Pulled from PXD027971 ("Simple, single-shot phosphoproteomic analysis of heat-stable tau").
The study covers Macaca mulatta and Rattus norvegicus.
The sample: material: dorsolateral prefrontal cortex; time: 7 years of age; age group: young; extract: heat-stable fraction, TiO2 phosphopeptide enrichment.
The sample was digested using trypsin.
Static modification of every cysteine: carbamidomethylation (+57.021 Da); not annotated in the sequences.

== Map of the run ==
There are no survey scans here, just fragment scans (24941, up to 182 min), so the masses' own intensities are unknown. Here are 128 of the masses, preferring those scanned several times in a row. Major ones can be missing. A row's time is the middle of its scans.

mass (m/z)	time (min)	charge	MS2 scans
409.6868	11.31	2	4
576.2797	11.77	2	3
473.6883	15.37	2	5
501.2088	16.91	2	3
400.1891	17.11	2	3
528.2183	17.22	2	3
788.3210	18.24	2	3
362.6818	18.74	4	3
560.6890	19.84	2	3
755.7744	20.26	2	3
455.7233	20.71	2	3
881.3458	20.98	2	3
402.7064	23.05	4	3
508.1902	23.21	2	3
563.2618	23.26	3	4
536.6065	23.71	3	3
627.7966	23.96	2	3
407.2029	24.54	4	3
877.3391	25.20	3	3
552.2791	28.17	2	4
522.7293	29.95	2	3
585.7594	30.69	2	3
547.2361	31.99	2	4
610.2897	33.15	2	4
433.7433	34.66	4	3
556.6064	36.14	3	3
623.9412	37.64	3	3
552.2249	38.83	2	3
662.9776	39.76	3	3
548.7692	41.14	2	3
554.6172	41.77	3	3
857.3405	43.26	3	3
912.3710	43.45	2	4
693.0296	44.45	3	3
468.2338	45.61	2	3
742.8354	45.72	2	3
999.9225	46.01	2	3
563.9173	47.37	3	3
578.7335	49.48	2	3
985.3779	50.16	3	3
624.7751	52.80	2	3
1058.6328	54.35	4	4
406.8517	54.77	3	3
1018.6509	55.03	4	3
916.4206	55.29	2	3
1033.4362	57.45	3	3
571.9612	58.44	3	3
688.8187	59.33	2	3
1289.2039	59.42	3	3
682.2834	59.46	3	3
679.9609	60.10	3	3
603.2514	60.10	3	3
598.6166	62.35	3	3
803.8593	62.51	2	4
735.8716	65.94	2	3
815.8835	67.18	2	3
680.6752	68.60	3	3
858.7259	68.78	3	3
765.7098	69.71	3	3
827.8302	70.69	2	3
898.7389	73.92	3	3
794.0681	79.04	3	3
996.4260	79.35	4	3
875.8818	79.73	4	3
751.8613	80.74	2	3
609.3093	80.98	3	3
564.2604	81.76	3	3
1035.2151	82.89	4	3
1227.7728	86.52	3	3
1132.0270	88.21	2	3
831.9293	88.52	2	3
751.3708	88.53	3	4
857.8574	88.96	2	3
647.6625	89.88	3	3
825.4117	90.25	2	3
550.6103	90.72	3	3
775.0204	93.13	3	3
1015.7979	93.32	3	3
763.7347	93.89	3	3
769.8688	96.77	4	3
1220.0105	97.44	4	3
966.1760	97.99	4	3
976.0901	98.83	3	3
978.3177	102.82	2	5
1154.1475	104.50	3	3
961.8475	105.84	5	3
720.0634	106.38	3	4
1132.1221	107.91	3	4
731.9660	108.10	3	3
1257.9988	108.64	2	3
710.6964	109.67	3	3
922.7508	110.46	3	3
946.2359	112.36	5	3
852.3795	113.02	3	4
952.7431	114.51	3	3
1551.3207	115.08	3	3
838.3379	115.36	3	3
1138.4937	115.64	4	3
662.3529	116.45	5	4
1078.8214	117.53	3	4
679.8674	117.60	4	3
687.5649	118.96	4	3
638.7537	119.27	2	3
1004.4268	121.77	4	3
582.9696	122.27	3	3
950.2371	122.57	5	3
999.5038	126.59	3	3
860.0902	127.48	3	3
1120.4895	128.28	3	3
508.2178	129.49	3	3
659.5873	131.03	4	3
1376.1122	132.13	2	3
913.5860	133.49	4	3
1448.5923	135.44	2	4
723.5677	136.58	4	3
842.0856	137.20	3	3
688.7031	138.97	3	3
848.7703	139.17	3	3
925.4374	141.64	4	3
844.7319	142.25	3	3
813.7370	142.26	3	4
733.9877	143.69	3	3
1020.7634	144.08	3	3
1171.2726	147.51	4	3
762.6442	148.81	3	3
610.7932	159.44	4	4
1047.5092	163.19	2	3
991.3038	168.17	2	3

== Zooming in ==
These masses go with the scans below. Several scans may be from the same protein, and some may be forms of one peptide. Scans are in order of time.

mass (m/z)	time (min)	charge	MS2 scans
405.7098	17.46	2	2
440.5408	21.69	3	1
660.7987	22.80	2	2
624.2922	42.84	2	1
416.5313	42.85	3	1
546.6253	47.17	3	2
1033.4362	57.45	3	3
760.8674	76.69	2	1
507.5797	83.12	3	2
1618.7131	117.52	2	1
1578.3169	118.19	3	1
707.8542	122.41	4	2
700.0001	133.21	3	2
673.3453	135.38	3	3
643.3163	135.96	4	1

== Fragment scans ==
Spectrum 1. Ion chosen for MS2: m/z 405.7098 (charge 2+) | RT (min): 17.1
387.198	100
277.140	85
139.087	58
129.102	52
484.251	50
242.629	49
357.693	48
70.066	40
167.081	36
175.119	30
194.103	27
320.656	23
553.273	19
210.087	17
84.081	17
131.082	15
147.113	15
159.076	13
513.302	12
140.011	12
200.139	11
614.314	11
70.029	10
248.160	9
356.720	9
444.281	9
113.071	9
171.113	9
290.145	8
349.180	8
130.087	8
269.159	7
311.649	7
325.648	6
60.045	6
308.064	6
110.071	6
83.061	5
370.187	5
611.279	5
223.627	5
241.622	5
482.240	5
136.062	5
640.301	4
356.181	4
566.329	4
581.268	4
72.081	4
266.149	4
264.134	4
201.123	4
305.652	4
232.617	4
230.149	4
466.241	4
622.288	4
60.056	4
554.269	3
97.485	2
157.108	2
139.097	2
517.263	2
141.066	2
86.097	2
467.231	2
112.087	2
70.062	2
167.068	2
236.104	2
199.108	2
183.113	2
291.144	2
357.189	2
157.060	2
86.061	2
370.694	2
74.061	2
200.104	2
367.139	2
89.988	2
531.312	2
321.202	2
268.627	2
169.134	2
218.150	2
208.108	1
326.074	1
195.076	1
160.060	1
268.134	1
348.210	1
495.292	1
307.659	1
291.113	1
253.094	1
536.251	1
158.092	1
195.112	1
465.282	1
Peptide: no reliable match

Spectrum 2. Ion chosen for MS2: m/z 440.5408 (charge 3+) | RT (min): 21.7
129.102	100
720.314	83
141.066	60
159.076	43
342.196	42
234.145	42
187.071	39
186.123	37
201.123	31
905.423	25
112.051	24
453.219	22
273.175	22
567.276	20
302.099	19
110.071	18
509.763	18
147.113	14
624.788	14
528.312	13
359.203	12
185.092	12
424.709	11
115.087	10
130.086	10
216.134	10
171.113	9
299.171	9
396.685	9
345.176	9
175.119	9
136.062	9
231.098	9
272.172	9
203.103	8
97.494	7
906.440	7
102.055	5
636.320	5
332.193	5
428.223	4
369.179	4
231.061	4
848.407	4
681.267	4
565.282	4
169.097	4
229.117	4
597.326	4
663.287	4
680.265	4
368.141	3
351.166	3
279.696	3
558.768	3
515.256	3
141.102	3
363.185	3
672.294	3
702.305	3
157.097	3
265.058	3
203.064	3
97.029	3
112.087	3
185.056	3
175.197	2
Peptide: ADDLGKGGNEESK
Probability: 0.99
Protein: Superoxide dismutase [Cu-Zn] (SOD1, Q8HXQ0)
Peaks accounted for: 147.113: y1 | 234.145: y2 | 363.185: y3 | 663.287: y6 | 720.314: y7 | 848.407: y8 | 424.709: y8++ | 905.423: y9 | 453.219: y9++ | 509.763: y10++ | 567.276: y11++ | 624.788: y12++ | 187.071: b2 | 302.099: b3 | 129.102: y1-H2O | 130.086: y1-NH3 | 216.134: y2-H2O | 345.176: y3-H2O | 702.305: y7-H2O | 558.768: y11-NH3++ | 159.076: a2 | 171.113: internal LG | 186.123: internal GK | 201.123: internal DL-CO | 203.064: internal DD-CO | 229.117: internal DL | 231.061: internal DD | 102.055: imm(E)

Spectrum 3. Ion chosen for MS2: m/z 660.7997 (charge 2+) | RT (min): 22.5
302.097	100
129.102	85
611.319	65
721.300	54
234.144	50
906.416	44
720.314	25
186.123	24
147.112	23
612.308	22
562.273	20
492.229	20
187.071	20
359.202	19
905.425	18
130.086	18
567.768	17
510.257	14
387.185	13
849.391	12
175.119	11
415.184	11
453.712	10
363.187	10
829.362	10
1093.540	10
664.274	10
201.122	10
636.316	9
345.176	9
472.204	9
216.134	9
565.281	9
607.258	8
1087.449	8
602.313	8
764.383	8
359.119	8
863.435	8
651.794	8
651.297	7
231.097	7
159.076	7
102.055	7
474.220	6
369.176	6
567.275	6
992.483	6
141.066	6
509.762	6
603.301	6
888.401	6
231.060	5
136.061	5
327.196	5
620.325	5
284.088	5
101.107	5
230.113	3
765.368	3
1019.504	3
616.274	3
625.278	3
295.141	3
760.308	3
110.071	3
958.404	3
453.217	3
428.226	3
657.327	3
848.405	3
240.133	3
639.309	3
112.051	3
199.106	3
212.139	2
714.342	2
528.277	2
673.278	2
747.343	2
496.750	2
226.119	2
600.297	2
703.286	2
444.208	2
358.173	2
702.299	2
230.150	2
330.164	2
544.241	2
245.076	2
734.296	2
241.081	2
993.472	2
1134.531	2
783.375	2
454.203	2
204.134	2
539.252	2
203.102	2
Against scan 2, the neutral mass is about 0.98 Da heavier. Shared peaks include scan 2's b2, b3, y1, y2 and y3. Moved by the same mass, divided by the ion's charge: that scan's y6 to 664.274, y7 to 721.300, y8 to 849.391, y9 to 906.416, y9++ to 453.712.
Peptide: ADDLGKGGN(deam)EESK
Probability: 0.99
Protein: Superoxide dismutase [Cu-Zn] (SOD1, Q8HXQ0)
Peaks accounted for: 147.112: y1 | 234.144: y2 | 363.187: y3 | 492.229: y4 | 607.258: y5 | 664.274: y6 | 721.300: y7 | 849.391: y8 | 906.416: y9 | 453.712: y9++ | 1019.504: y10 | 510.257: y10++ | 1134.531: y11 | 567.768: y11++ | 625.278: y12++ | 187.071: b2 | 302.097: b3 | 415.184: b4 | 472.204: b5 | 600.297: b6 | 657.327: b7 | 714.342: b8 | 829.362: b9 | 958.404: b10 | 1087.449: b11 | 129.102: y1-H2O | 130.086: y1-NH3 | 216.134: y2-H2O | 345.176: y3-H2O | 474.220: y4-H2O | 703.286: y7-H2O | 888.401: y9-H2O | 616.274: y12-H2O++ | 284.088: b3-H2O | 639.309: b7-H2O | 159.076: a2 | 387.185: a4 | 444.208: a5 | 651.794: precursor-H2O++ | 186.123: internal GK | 231.060: internal DD | 245.076: internal N(deam)E | 358.173: internal KGGN(deam) | 359.119: internal GGN(deam)E | 101.107: imm(K) | 102.055: imm(E)

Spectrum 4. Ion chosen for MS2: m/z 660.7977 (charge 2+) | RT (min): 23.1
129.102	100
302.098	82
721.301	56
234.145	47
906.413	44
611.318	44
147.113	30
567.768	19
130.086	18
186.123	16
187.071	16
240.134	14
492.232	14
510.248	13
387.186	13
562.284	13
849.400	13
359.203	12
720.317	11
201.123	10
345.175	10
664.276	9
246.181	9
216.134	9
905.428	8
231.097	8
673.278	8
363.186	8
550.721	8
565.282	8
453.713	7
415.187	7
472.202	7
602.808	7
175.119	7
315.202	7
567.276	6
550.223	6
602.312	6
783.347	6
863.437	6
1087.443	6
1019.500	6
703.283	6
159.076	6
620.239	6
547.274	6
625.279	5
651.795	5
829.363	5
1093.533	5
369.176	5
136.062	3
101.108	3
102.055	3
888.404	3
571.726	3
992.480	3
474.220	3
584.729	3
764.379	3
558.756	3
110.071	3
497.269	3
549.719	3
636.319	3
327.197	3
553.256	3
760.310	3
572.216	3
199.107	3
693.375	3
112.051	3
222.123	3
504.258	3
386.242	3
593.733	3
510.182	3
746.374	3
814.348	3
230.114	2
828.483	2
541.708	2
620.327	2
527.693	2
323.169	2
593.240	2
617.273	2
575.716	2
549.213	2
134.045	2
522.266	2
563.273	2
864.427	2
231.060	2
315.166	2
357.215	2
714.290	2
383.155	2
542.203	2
The same precursor as scan 3. Recurring here: scan 3's y7, y8, y9, y9++, y10, y10++, y11++ and y12++.
Peptide: ADDLGKGGN(deam)EESK
Probability: 0.99
Protein: Superoxide dismutase [Cu-Zn] (SOD1, Q8HXQ0)
Peaks accounted for: 147.113: y1 | 234.145: y2 | 363.186: y3 | 492.232: y4 | 664.276: y6 | 721.301: y7 | 849.400: y8 | 906.413: y9 | 453.713: y9++ | 1019.500: y10 | 510.248: y10++ | 567.768: y11++ | 625.279: y12++ | 187.071: b2 | 302.098: b3 | 415.187: b4 | 472.202: b5 | 829.363: b9 | 1087.443: b11 | 129.102: y1-H2O | 130.086: y1-NH3 | 216.134: y2-H2O | 345.175: y3-H2O | 474.220: y4-H2O | 703.283: y7-H2O | 888.404: y9-H2O | 558.756: y11-H2O++ | 159.076: a2 | 387.186: a4 | 651.795: precursor-H2O++ | 186.123: internal GK | 231.060: internal DD | 101.108: imm(K) | 102.055: imm(E)

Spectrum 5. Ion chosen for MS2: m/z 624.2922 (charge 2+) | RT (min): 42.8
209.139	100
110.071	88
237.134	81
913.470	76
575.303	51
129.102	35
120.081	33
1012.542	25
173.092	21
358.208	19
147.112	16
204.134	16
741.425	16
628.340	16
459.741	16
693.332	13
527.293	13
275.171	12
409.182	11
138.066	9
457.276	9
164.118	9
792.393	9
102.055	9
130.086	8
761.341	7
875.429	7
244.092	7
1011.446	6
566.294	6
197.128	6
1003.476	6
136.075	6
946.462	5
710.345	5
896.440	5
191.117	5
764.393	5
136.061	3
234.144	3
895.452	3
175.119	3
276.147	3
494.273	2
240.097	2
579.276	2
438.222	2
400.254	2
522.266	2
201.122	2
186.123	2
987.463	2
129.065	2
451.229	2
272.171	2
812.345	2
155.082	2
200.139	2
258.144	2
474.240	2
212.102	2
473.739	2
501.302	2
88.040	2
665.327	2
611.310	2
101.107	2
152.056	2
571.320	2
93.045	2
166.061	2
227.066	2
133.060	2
Peptide: HVGDLGNVT(ph)AGK
Probability: 0.99
Protein: Superoxide dismutase [Cu-Zn] (SOD1, Q8HXQ0)
Peaks accounted for: 147.112: y1 | 204.134: y2 | 275.171: y3 | 1011.446: y10 | 237.134: b2 | 409.182: b4 | 522.266: b5 | 693.332: b7 | 792.393: b8 | 129.102: y1-H2O | 130.086: y1-NH3 | 186.123: y2-H2O | 258.144: y3-NH3 | 358.208: y4-H3PO4 | 457.276: y5-H3PO4 | 571.320: y6-H3PO4 | 628.340: y7-H3PO4 | 741.425: y8-H3PO4 | 913.470: y10-H3PO4 | 1012.542: y11-H3PO4 | 276.147: b3-H2O | 875.429: b9-H3PO4 | 438.222: b9-H3PO4++ | 473.739: b10-H3PO4++ | 209.139: a2 | 494.273: a5 | 575.303: precursor-H3PO4++ | 129.065: internal AG | 88.040: imm(D) | 101.107: imm(K) | 110.071: imm(H) | 474.240: b10-H3PO4++ 13C

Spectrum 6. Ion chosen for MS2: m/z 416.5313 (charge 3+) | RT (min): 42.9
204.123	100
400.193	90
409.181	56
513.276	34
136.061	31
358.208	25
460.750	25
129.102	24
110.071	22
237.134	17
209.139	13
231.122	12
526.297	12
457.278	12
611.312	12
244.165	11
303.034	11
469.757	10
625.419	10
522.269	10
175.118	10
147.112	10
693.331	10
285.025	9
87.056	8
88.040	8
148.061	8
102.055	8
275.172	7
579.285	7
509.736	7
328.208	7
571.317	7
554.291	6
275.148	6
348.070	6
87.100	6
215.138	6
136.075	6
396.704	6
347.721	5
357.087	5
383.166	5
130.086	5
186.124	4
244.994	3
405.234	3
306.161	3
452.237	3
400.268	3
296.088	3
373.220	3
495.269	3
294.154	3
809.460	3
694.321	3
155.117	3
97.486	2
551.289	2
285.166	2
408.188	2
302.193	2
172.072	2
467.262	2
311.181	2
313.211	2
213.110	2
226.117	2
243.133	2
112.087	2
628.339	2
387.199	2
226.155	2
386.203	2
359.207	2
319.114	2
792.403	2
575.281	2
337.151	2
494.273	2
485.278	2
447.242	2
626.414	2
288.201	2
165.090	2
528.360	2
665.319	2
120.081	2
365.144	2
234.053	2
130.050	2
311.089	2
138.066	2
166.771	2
The same neutral mass as scan 5, in a different charge state and at about the same time. The peaks in common include that scan's b2, b4, b5, b7, b8, y1 and y3.
Peptide: HVGDLGNVT(ph)AGK
Probability: 0.99
Protein: Superoxide dismutase [Cu-Zn] (SOD1, Q8HXQ0)
Peaks accounted for: 147.112: y1 | 275.172: y3 | 237.134: b2 | 294.154: b3 | 409.181: b4 | 522.269: b5 | 579.285: b6 | 693.331: b7 | 792.403: b8 | 396.704: b8++ | 129.102: y1-H2O | 130.086: y1-NH3 | 186.124: y2-H2O | 358.208: y4-H3PO4 | 457.278: y5-H3PO4 | 571.317: y6-H3PO4 | 628.339: y7-H3PO4 | 209.139: a2 | 494.273: a5 | 551.289: a6 | 87.056: imm(N) | 88.040: imm(D) | 110.071: imm(H)

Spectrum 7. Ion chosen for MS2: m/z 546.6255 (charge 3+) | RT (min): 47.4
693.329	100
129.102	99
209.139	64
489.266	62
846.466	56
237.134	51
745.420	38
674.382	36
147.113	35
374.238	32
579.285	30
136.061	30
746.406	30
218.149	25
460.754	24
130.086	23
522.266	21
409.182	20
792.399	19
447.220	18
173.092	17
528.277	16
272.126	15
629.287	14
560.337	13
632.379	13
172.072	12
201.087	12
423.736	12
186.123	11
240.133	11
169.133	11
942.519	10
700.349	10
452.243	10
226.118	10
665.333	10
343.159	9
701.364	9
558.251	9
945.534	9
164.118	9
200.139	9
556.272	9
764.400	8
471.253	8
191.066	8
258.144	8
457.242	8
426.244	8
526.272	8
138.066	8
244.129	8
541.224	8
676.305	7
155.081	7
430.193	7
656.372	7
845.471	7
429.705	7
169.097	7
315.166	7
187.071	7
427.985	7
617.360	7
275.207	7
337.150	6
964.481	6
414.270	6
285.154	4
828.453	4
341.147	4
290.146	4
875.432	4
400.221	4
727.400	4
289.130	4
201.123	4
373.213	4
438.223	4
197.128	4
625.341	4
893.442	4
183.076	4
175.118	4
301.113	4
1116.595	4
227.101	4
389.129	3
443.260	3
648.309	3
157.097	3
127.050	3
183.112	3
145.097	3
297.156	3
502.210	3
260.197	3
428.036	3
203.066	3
Compared with scan 6, the neutral mass is about 390.28 Da heavier. Recurring here: that scan's b2, b4, b5, b6, b7, b8 and y1.
Peptide: HVGDLGNVTAGKDGVAK
Probability: 0.99
Protein: Superoxide dismutase [Cu-Zn] (SOD1, Q8HXQ0)
Peaks accounted for: 147.113: y1 | 218.149: y2 | 374.238: y4 | 489.266: y5 | 617.360: y6 | 674.382: y7 | 745.420: y8 | 373.213: y8++ | 846.466: y9 | 423.736: y9++ | 945.534: y10 | 1116.595: y12 | 701.364: y15++ | 237.134: b2 | 409.182: b4 | 522.266: b5 | 579.285: b6 | 290.146: b6++ | 693.329: b7 | 792.399: b8 | 893.442: b9 | 964.481: b10 | 129.102: y1-H2O | 130.086: y1-NH3 | 200.139: y2-H2O | 201.123: y2-NH3 | 471.253: y5-H2O | 656.372: y7-H2O | 828.453: y9-H2O | 676.305: b7-NH3 | 875.432: b9-H2O | 438.223: b9-H2O++ | 209.139: a2 | 665.333: a7 | 764.400: a8 | 145.097: internal TA-CO | 155.081: internal TA-H2O | 157.097: internal VG | 172.072: internal GN | 173.092: internal TA | 186.123: internal GK | 244.129: internal KD | 272.126: internal VGD | 285.154: internal LGN | 297.156: internal NVT-H2O | 315.166: internal NVT | 343.159: internal GDLG | 400.221: internal KDGV

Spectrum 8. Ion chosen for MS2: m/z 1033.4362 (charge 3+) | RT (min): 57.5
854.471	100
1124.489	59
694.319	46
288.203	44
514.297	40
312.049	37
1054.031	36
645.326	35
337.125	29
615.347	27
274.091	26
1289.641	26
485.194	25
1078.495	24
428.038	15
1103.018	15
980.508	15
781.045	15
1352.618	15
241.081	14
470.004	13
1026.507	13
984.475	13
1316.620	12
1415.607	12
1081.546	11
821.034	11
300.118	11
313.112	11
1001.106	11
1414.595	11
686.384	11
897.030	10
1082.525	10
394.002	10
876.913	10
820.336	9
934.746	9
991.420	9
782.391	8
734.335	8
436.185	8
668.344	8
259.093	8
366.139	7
Peptide: no reliable match

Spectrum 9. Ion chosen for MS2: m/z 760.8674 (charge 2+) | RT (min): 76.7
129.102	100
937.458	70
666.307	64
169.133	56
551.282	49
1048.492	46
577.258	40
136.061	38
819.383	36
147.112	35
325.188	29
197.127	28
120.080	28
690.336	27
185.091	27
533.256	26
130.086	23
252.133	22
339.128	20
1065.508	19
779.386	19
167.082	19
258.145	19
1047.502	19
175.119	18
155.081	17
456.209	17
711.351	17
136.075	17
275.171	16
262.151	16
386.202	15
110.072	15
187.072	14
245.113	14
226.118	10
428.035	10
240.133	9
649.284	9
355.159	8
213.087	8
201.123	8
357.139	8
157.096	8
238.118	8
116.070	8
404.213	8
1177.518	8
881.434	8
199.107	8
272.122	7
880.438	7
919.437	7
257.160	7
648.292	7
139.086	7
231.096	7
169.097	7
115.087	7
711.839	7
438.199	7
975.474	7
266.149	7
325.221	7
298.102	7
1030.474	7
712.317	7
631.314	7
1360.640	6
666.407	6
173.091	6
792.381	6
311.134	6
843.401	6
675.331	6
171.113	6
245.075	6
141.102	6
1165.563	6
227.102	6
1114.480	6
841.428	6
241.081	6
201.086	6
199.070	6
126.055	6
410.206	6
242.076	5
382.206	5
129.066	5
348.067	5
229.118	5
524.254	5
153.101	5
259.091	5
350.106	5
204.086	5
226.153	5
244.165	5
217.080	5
Peptide: GDSPVQGTIN(deam)FEQK
Probability: 0.99
Protein: Superoxide dismutase [Cu-Zn] (SOD1, Q8HXQ0)
Peaks accounted for: 147.112: y1 | 275.171: y2 | 404.213: y3 | 551.282: y4 | 666.307: y5 | 779.386: y6 | 880.438: y7 | 937.458: y8 | 1065.508: y9 | 533.256: y9++ | 631.314: y11++ | 357.139: b4 | 456.209: b5 | 129.102: y1-H2O | 130.086: y1-NH3 | 257.160: y2-H2O | 258.145: y2-NH3 | 386.202: y3-H2O | 648.292: y5-H2O | 649.284: y5-NH3 | 919.437: y8-H2O | 1047.502: y9-H2O | 1048.492: y9-NH3 | 524.254: y9-H2O++ | 242.076: b3-H2O | 339.128: b4-H2O | 438.199: b5-H2O | 325.188: internal PVQ | 382.206: internal PVQG | 120.080: imm(F) | 881.434: y7 13C

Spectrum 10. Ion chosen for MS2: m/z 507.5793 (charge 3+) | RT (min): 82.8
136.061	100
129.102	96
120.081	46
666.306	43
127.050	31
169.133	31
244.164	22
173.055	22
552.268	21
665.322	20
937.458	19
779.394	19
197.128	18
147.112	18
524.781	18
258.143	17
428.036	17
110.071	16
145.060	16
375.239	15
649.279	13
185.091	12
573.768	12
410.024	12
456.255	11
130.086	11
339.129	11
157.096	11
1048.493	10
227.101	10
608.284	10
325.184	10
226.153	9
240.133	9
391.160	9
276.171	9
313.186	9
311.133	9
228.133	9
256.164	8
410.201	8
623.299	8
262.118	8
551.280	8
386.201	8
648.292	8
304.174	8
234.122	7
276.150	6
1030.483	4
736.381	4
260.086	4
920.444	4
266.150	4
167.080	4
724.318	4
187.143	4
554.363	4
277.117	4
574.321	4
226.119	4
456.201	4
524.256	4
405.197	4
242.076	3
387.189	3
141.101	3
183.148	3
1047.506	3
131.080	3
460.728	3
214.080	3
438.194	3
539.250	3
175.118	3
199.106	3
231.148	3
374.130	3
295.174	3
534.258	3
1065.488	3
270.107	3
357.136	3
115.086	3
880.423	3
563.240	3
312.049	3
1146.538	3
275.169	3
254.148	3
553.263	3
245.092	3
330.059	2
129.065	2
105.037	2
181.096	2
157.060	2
The same neutral mass as scan 9, at another charge, but 6 min later. A modification may sit on another residue here, which would move the fragments between the two sites. The peaks in common include that scan's b4, y1, y5, y6 and y8.
Peptide: GDSPVQGTINFEQ(deam)K
Probability: 0.75
Alternative assignments: GDSPVQGTIN(deam)FEQK - 0.20
Localization is not certain.
Protein: Superoxide dismutase [Cu-Zn] (SOD1, Q8HXQ0)
Peaks accounted for (best match): 147.112: y1 | 405.197: y3 | 552.268: y4 | 666.306: y5 | 779.394: y6 | 937.458: y8 | 173.055: b2 | 260.086: b3 | 357.136: b4 | 129.102: y1-H2O | 130.086: y1-NH3 | 258.143: y2-H2O | 387.189: y3-H2O | 534.258: y4-H2O | 648.292: y5-H2O | 649.279: y5-NH3 | 1047.506: y9-H2O | 1048.493: y9-NH3 | 524.256: y9-H2O++ | 242.076: b3-H2O | 339.129: b4-H2O | 438.194: b5-H2O | 724.318: b8-H2O | 145.060: a2 | 325.184: internal PVQ | 386.201: internal VQGT | 391.160: internal NFE | 120.081: imm(F)

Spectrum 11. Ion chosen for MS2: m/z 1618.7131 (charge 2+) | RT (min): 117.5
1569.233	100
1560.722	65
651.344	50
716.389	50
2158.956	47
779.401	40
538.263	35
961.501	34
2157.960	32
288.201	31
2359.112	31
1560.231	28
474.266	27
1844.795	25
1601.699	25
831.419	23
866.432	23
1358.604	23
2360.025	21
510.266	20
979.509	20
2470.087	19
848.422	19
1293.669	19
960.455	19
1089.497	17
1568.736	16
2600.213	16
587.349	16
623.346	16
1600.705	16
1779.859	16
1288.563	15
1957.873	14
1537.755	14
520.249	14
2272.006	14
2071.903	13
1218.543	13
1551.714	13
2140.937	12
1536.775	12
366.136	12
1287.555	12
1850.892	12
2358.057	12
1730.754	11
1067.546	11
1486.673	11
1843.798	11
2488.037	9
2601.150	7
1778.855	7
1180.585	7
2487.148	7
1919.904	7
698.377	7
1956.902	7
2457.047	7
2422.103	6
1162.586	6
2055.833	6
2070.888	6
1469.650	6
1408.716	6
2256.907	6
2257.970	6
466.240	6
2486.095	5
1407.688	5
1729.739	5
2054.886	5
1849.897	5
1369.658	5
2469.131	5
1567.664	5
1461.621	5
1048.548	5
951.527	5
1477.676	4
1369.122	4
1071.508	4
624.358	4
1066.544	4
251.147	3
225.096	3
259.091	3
Peptide: not identified

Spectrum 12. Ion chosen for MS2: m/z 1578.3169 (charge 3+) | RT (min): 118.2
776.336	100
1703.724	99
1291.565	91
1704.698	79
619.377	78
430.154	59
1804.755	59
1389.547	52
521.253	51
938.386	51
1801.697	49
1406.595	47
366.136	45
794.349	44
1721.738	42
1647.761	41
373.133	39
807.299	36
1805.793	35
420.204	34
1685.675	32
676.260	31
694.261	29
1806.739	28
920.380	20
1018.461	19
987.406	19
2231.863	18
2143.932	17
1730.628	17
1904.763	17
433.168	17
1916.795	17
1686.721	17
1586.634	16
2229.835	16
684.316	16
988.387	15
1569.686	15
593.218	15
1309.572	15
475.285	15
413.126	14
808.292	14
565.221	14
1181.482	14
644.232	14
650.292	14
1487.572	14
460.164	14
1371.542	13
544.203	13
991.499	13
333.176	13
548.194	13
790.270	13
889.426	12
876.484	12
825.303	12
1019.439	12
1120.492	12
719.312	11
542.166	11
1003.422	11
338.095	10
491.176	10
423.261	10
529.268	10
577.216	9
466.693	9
Peptide: not identified

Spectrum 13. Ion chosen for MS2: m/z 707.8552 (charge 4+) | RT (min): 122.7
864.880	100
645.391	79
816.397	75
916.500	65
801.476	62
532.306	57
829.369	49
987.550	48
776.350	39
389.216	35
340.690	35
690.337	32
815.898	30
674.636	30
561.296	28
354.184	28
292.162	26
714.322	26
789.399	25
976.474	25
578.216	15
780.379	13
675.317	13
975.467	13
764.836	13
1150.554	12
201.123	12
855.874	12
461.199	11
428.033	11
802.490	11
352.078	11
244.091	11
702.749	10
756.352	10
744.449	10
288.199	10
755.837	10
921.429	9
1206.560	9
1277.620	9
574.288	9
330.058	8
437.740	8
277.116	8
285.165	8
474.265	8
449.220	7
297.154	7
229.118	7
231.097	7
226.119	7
Peptide: RQS(ph)PARPPGPSTDTEALADGVLSQAVK
Probability: 0.95
Protein: G-patch domain and KOW motifs-containing protein (GPKOW, A0A5F7ZAI7)
Peaks accounted for: 532.306: y5 | 645.391: y6 | 744.449: y7 | 801.476: y8 | 916.500: y9 | 987.550: y10 | 285.165: b2 | 776.350: b6 | 714.322: b13++ | 764.836: b14++ | 829.369: b15++ | 864.880: b16++ | 921.429: b17++ | 354.184: b3-H3PO4 | 226.119: b4-H3PO4++ | 755.837: b14-H2O++ | 780.379: b15-H3PO4++ | 815.898: b16-H3PO4++ | 855.874: b16-H2O++ | 201.123: internal LS | 231.097: internal TE | 244.091: internal ADG

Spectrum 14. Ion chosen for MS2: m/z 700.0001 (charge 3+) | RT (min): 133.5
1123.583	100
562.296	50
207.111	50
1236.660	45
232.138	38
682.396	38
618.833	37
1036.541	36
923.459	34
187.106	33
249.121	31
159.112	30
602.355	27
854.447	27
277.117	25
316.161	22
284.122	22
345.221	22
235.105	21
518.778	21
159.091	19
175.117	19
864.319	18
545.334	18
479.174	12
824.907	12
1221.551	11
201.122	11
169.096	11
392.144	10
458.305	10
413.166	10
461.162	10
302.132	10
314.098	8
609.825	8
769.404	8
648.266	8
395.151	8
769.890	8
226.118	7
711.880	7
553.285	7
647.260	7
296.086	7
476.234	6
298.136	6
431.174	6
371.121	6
Peptide: VSFEDSVISLS(ph)GDHSIIGR
Probability: 0.99
Protein: Superoxide dismutase [Cu-Zn] (SOD1, Q8HXQ0)
Peaks accounted for: 175.117: y1 | 232.138: y2 | 345.221: y3 | 458.305: y4 | 545.334: y5 | 682.396: y6 | 854.447: y8 | 1221.551: y11 | 187.106: b2 | 923.459: y9-H3PO4 | 1036.541: y10-H3PO4 | 518.778: y10-H3PO4++ | 1123.583: y11-H3PO4 | 562.296: y11-H3PO4++ | 1236.660: y12-H3PO4 | 618.833: y12-H3PO4++ | 711.880: y14-H3PO4++ | 769.404: y15-H3PO4++ | 169.096: b2-H2O | 316.161: b3-H2O | 647.260: b6-H2O | 159.112: a2 | 201.122: internal IS | 207.111: internal SF-CO | 235.105: internal SF | 249.121: internal FE-CO | 277.117: internal FE | 284.122: internal DSV-H2O | 302.132: internal DSV | 392.144: internal FED | 431.174: internal EDSV | 479.174: internal SFED

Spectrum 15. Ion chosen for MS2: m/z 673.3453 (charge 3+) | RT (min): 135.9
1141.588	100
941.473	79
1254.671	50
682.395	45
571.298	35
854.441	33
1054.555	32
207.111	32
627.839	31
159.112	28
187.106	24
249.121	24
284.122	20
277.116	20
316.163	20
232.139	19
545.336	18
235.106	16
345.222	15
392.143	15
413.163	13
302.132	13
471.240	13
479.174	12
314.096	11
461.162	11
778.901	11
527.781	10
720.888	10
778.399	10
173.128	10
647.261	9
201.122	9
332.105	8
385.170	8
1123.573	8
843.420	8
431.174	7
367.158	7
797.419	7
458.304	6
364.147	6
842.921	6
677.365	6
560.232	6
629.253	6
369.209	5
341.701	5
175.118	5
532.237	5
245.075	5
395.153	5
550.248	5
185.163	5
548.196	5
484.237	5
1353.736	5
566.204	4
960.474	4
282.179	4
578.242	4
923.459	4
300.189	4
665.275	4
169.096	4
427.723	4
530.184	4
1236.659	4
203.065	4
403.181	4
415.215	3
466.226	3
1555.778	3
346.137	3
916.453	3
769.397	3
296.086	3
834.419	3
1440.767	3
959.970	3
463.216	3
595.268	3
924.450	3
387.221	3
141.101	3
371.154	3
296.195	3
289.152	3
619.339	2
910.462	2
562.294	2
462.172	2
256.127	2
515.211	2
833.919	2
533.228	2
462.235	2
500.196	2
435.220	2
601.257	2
Relative to scan 14, the neutral mass is about 79.96 Da lighter. Recurring here: that scan's b2, y1, y2, y3, y4, y5, y6 and y8. Moved by the same mass: that scan's y11 to 1141.588.
Peptide: VSFEDSVISLSGDHSIIGR
Probability: 0.99
Protein: Superoxide dismutase [Cu-Zn] (SOD1, Q8HXQ0)
Peaks accounted for: 175.118: y1 | 232.139: y2 | 345.222: y3 | 458.304: y4 | 545.336: y5 | 682.395: y6 | 341.701: y6++ | 797.419: y7 | 854.441: y8 | 427.723: y8++ | 941.473: y9 | 471.240: y9++ | 1054.555: y10 | 527.781: y10++ | 1141.588: y11 | 571.298: y11++ | 1254.671: y12 | 627.839: y12++ | 1353.736: y13 | 677.365: y13++ | 1440.767: y14 | 720.888: y14++ | 778.399: y15++ | 842.921: y16++ | 916.453: y17++ | 959.970: y18++ | 187.106: b2 | 463.216: b4 | 578.242: b5 | 665.275: b6 | 923.459: y9-H2O | 924.450: y9-NH3 | 462.235: y9-H2O++ | 1123.573: y11-H2O | 562.294: y11-H2O++ | 1236.659: y12-H2O | 769.397: y15-H2O++ | 833.919: y16-H2O++ | 169.096: b2-H2O | 316.163: b3-H2O | 560.232: b5-H2O | 647.261: b6-H2O | 159.112: a2 | 435.220: a4 | 550.248: a5 | 173.128: internal IS-CO | 201.122: internal IS | 203.065: internal DS | 207.111: internal SF-CO | 235.106: internal SF | 245.075: internal ED | 249.121: internal FE-CO | 277.116: internal FE | 282.179: internal SVI-H2O | 284.122: internal DSV-H2O | 300.189: internal SVI | 302.132: internal DSV | 314.096: internal EDS-H2O | 332.105: internal EDS | 346.137: internal SFE-H2O | 364.147: internal SFE | 387.221: internal SVIS | 392.143: internal FED | 415.215: internal DSVI | 431.174: internal EDSV | 479.174: internal SFED | 778.901: y15++ 13C | 834.419: y16-H2O++ 13C | 843.420: y16++ 13C | 960.474: y18++ 13C

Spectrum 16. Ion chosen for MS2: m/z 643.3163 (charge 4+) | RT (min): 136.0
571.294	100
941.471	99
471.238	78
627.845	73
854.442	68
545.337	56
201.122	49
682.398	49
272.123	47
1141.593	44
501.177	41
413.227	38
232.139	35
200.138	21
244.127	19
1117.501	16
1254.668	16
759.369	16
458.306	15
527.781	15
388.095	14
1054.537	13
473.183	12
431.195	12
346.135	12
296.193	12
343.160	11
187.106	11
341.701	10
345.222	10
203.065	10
Peptide: DGVAKVS(ph)FEDSVISLSGDHSIIGR as its M+2 isotope
Probability: 0.85
Alternative assignments: DGVAKVSFEDS(ph)VISLSGDHSIIGR as its M+2 isotope - 0.10
Localization is not certain.
Protein: Superoxide dismutase [Cu-Zn] (SOD1, Q8HXQ0)
Peaks accounted for (best match): 232.139: y2 | 345.222: y3 | 458.306: y4 | 545.337: y5 | 682.398: y6 | 341.701: y6++ | 854.442: y8 | 941.471: y9 | 471.238: y9++ | 527.781: y10++ | 1141.593: y11 | 571.294: y11++ | 1254.668: y12 | 627.845: y12++ | 272.123: b3 | 343.160: b4 | 1117.501: b11-H3PO4 | 244.127: a3 | 187.106: internal SV | 200.138: internal AK | 201.122: internal IS | 203.065: internal DS

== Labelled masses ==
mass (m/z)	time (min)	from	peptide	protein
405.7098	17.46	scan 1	no label	-
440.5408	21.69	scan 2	ADDLGKGGNEESK	SOD1
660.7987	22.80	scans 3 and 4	ADDLGKGGN(deam)EESK	SOD1
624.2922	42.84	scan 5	HVGDLGNVT(ph)AGK	SOD1
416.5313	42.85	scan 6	HVGDLGNVT(ph)AGK	SOD1
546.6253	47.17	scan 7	HVGDLGNVTAGKDGVAK	SOD1
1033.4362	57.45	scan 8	no label	-
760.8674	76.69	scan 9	GDSPVQGTIN(deam)FEQK	SOD1
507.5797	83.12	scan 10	GDSPVQGTINFEQ(deam)K (site uncertain)	SOD1
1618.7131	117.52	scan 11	no label	-
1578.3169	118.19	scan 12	no label	-
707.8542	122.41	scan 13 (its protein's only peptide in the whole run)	RQS(ph)PARPPGPSTDTEALADGVLSQAVK	GPKOW (rests on one peptide)
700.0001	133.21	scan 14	VSFEDSVISLS(ph)GDHSIIGR	SOD1
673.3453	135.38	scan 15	VSFEDSVISLSGDHSIIGR	SOD1
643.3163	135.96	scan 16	DGVAKVS(ph)FEDSVISLSGDHSIIGR as its M+2 isotope (site uncertain)	SOD1

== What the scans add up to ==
- Scans 2, 3, 4, 5, 6, 7, 9, 10, 14, 15 and 16: 6 peptides of Superoxide dismutase [Cu-Zn] (SOD1, Q8HXQ0). These scans cover residues 11-24, 81-116 and 124-136 of its 154 residues.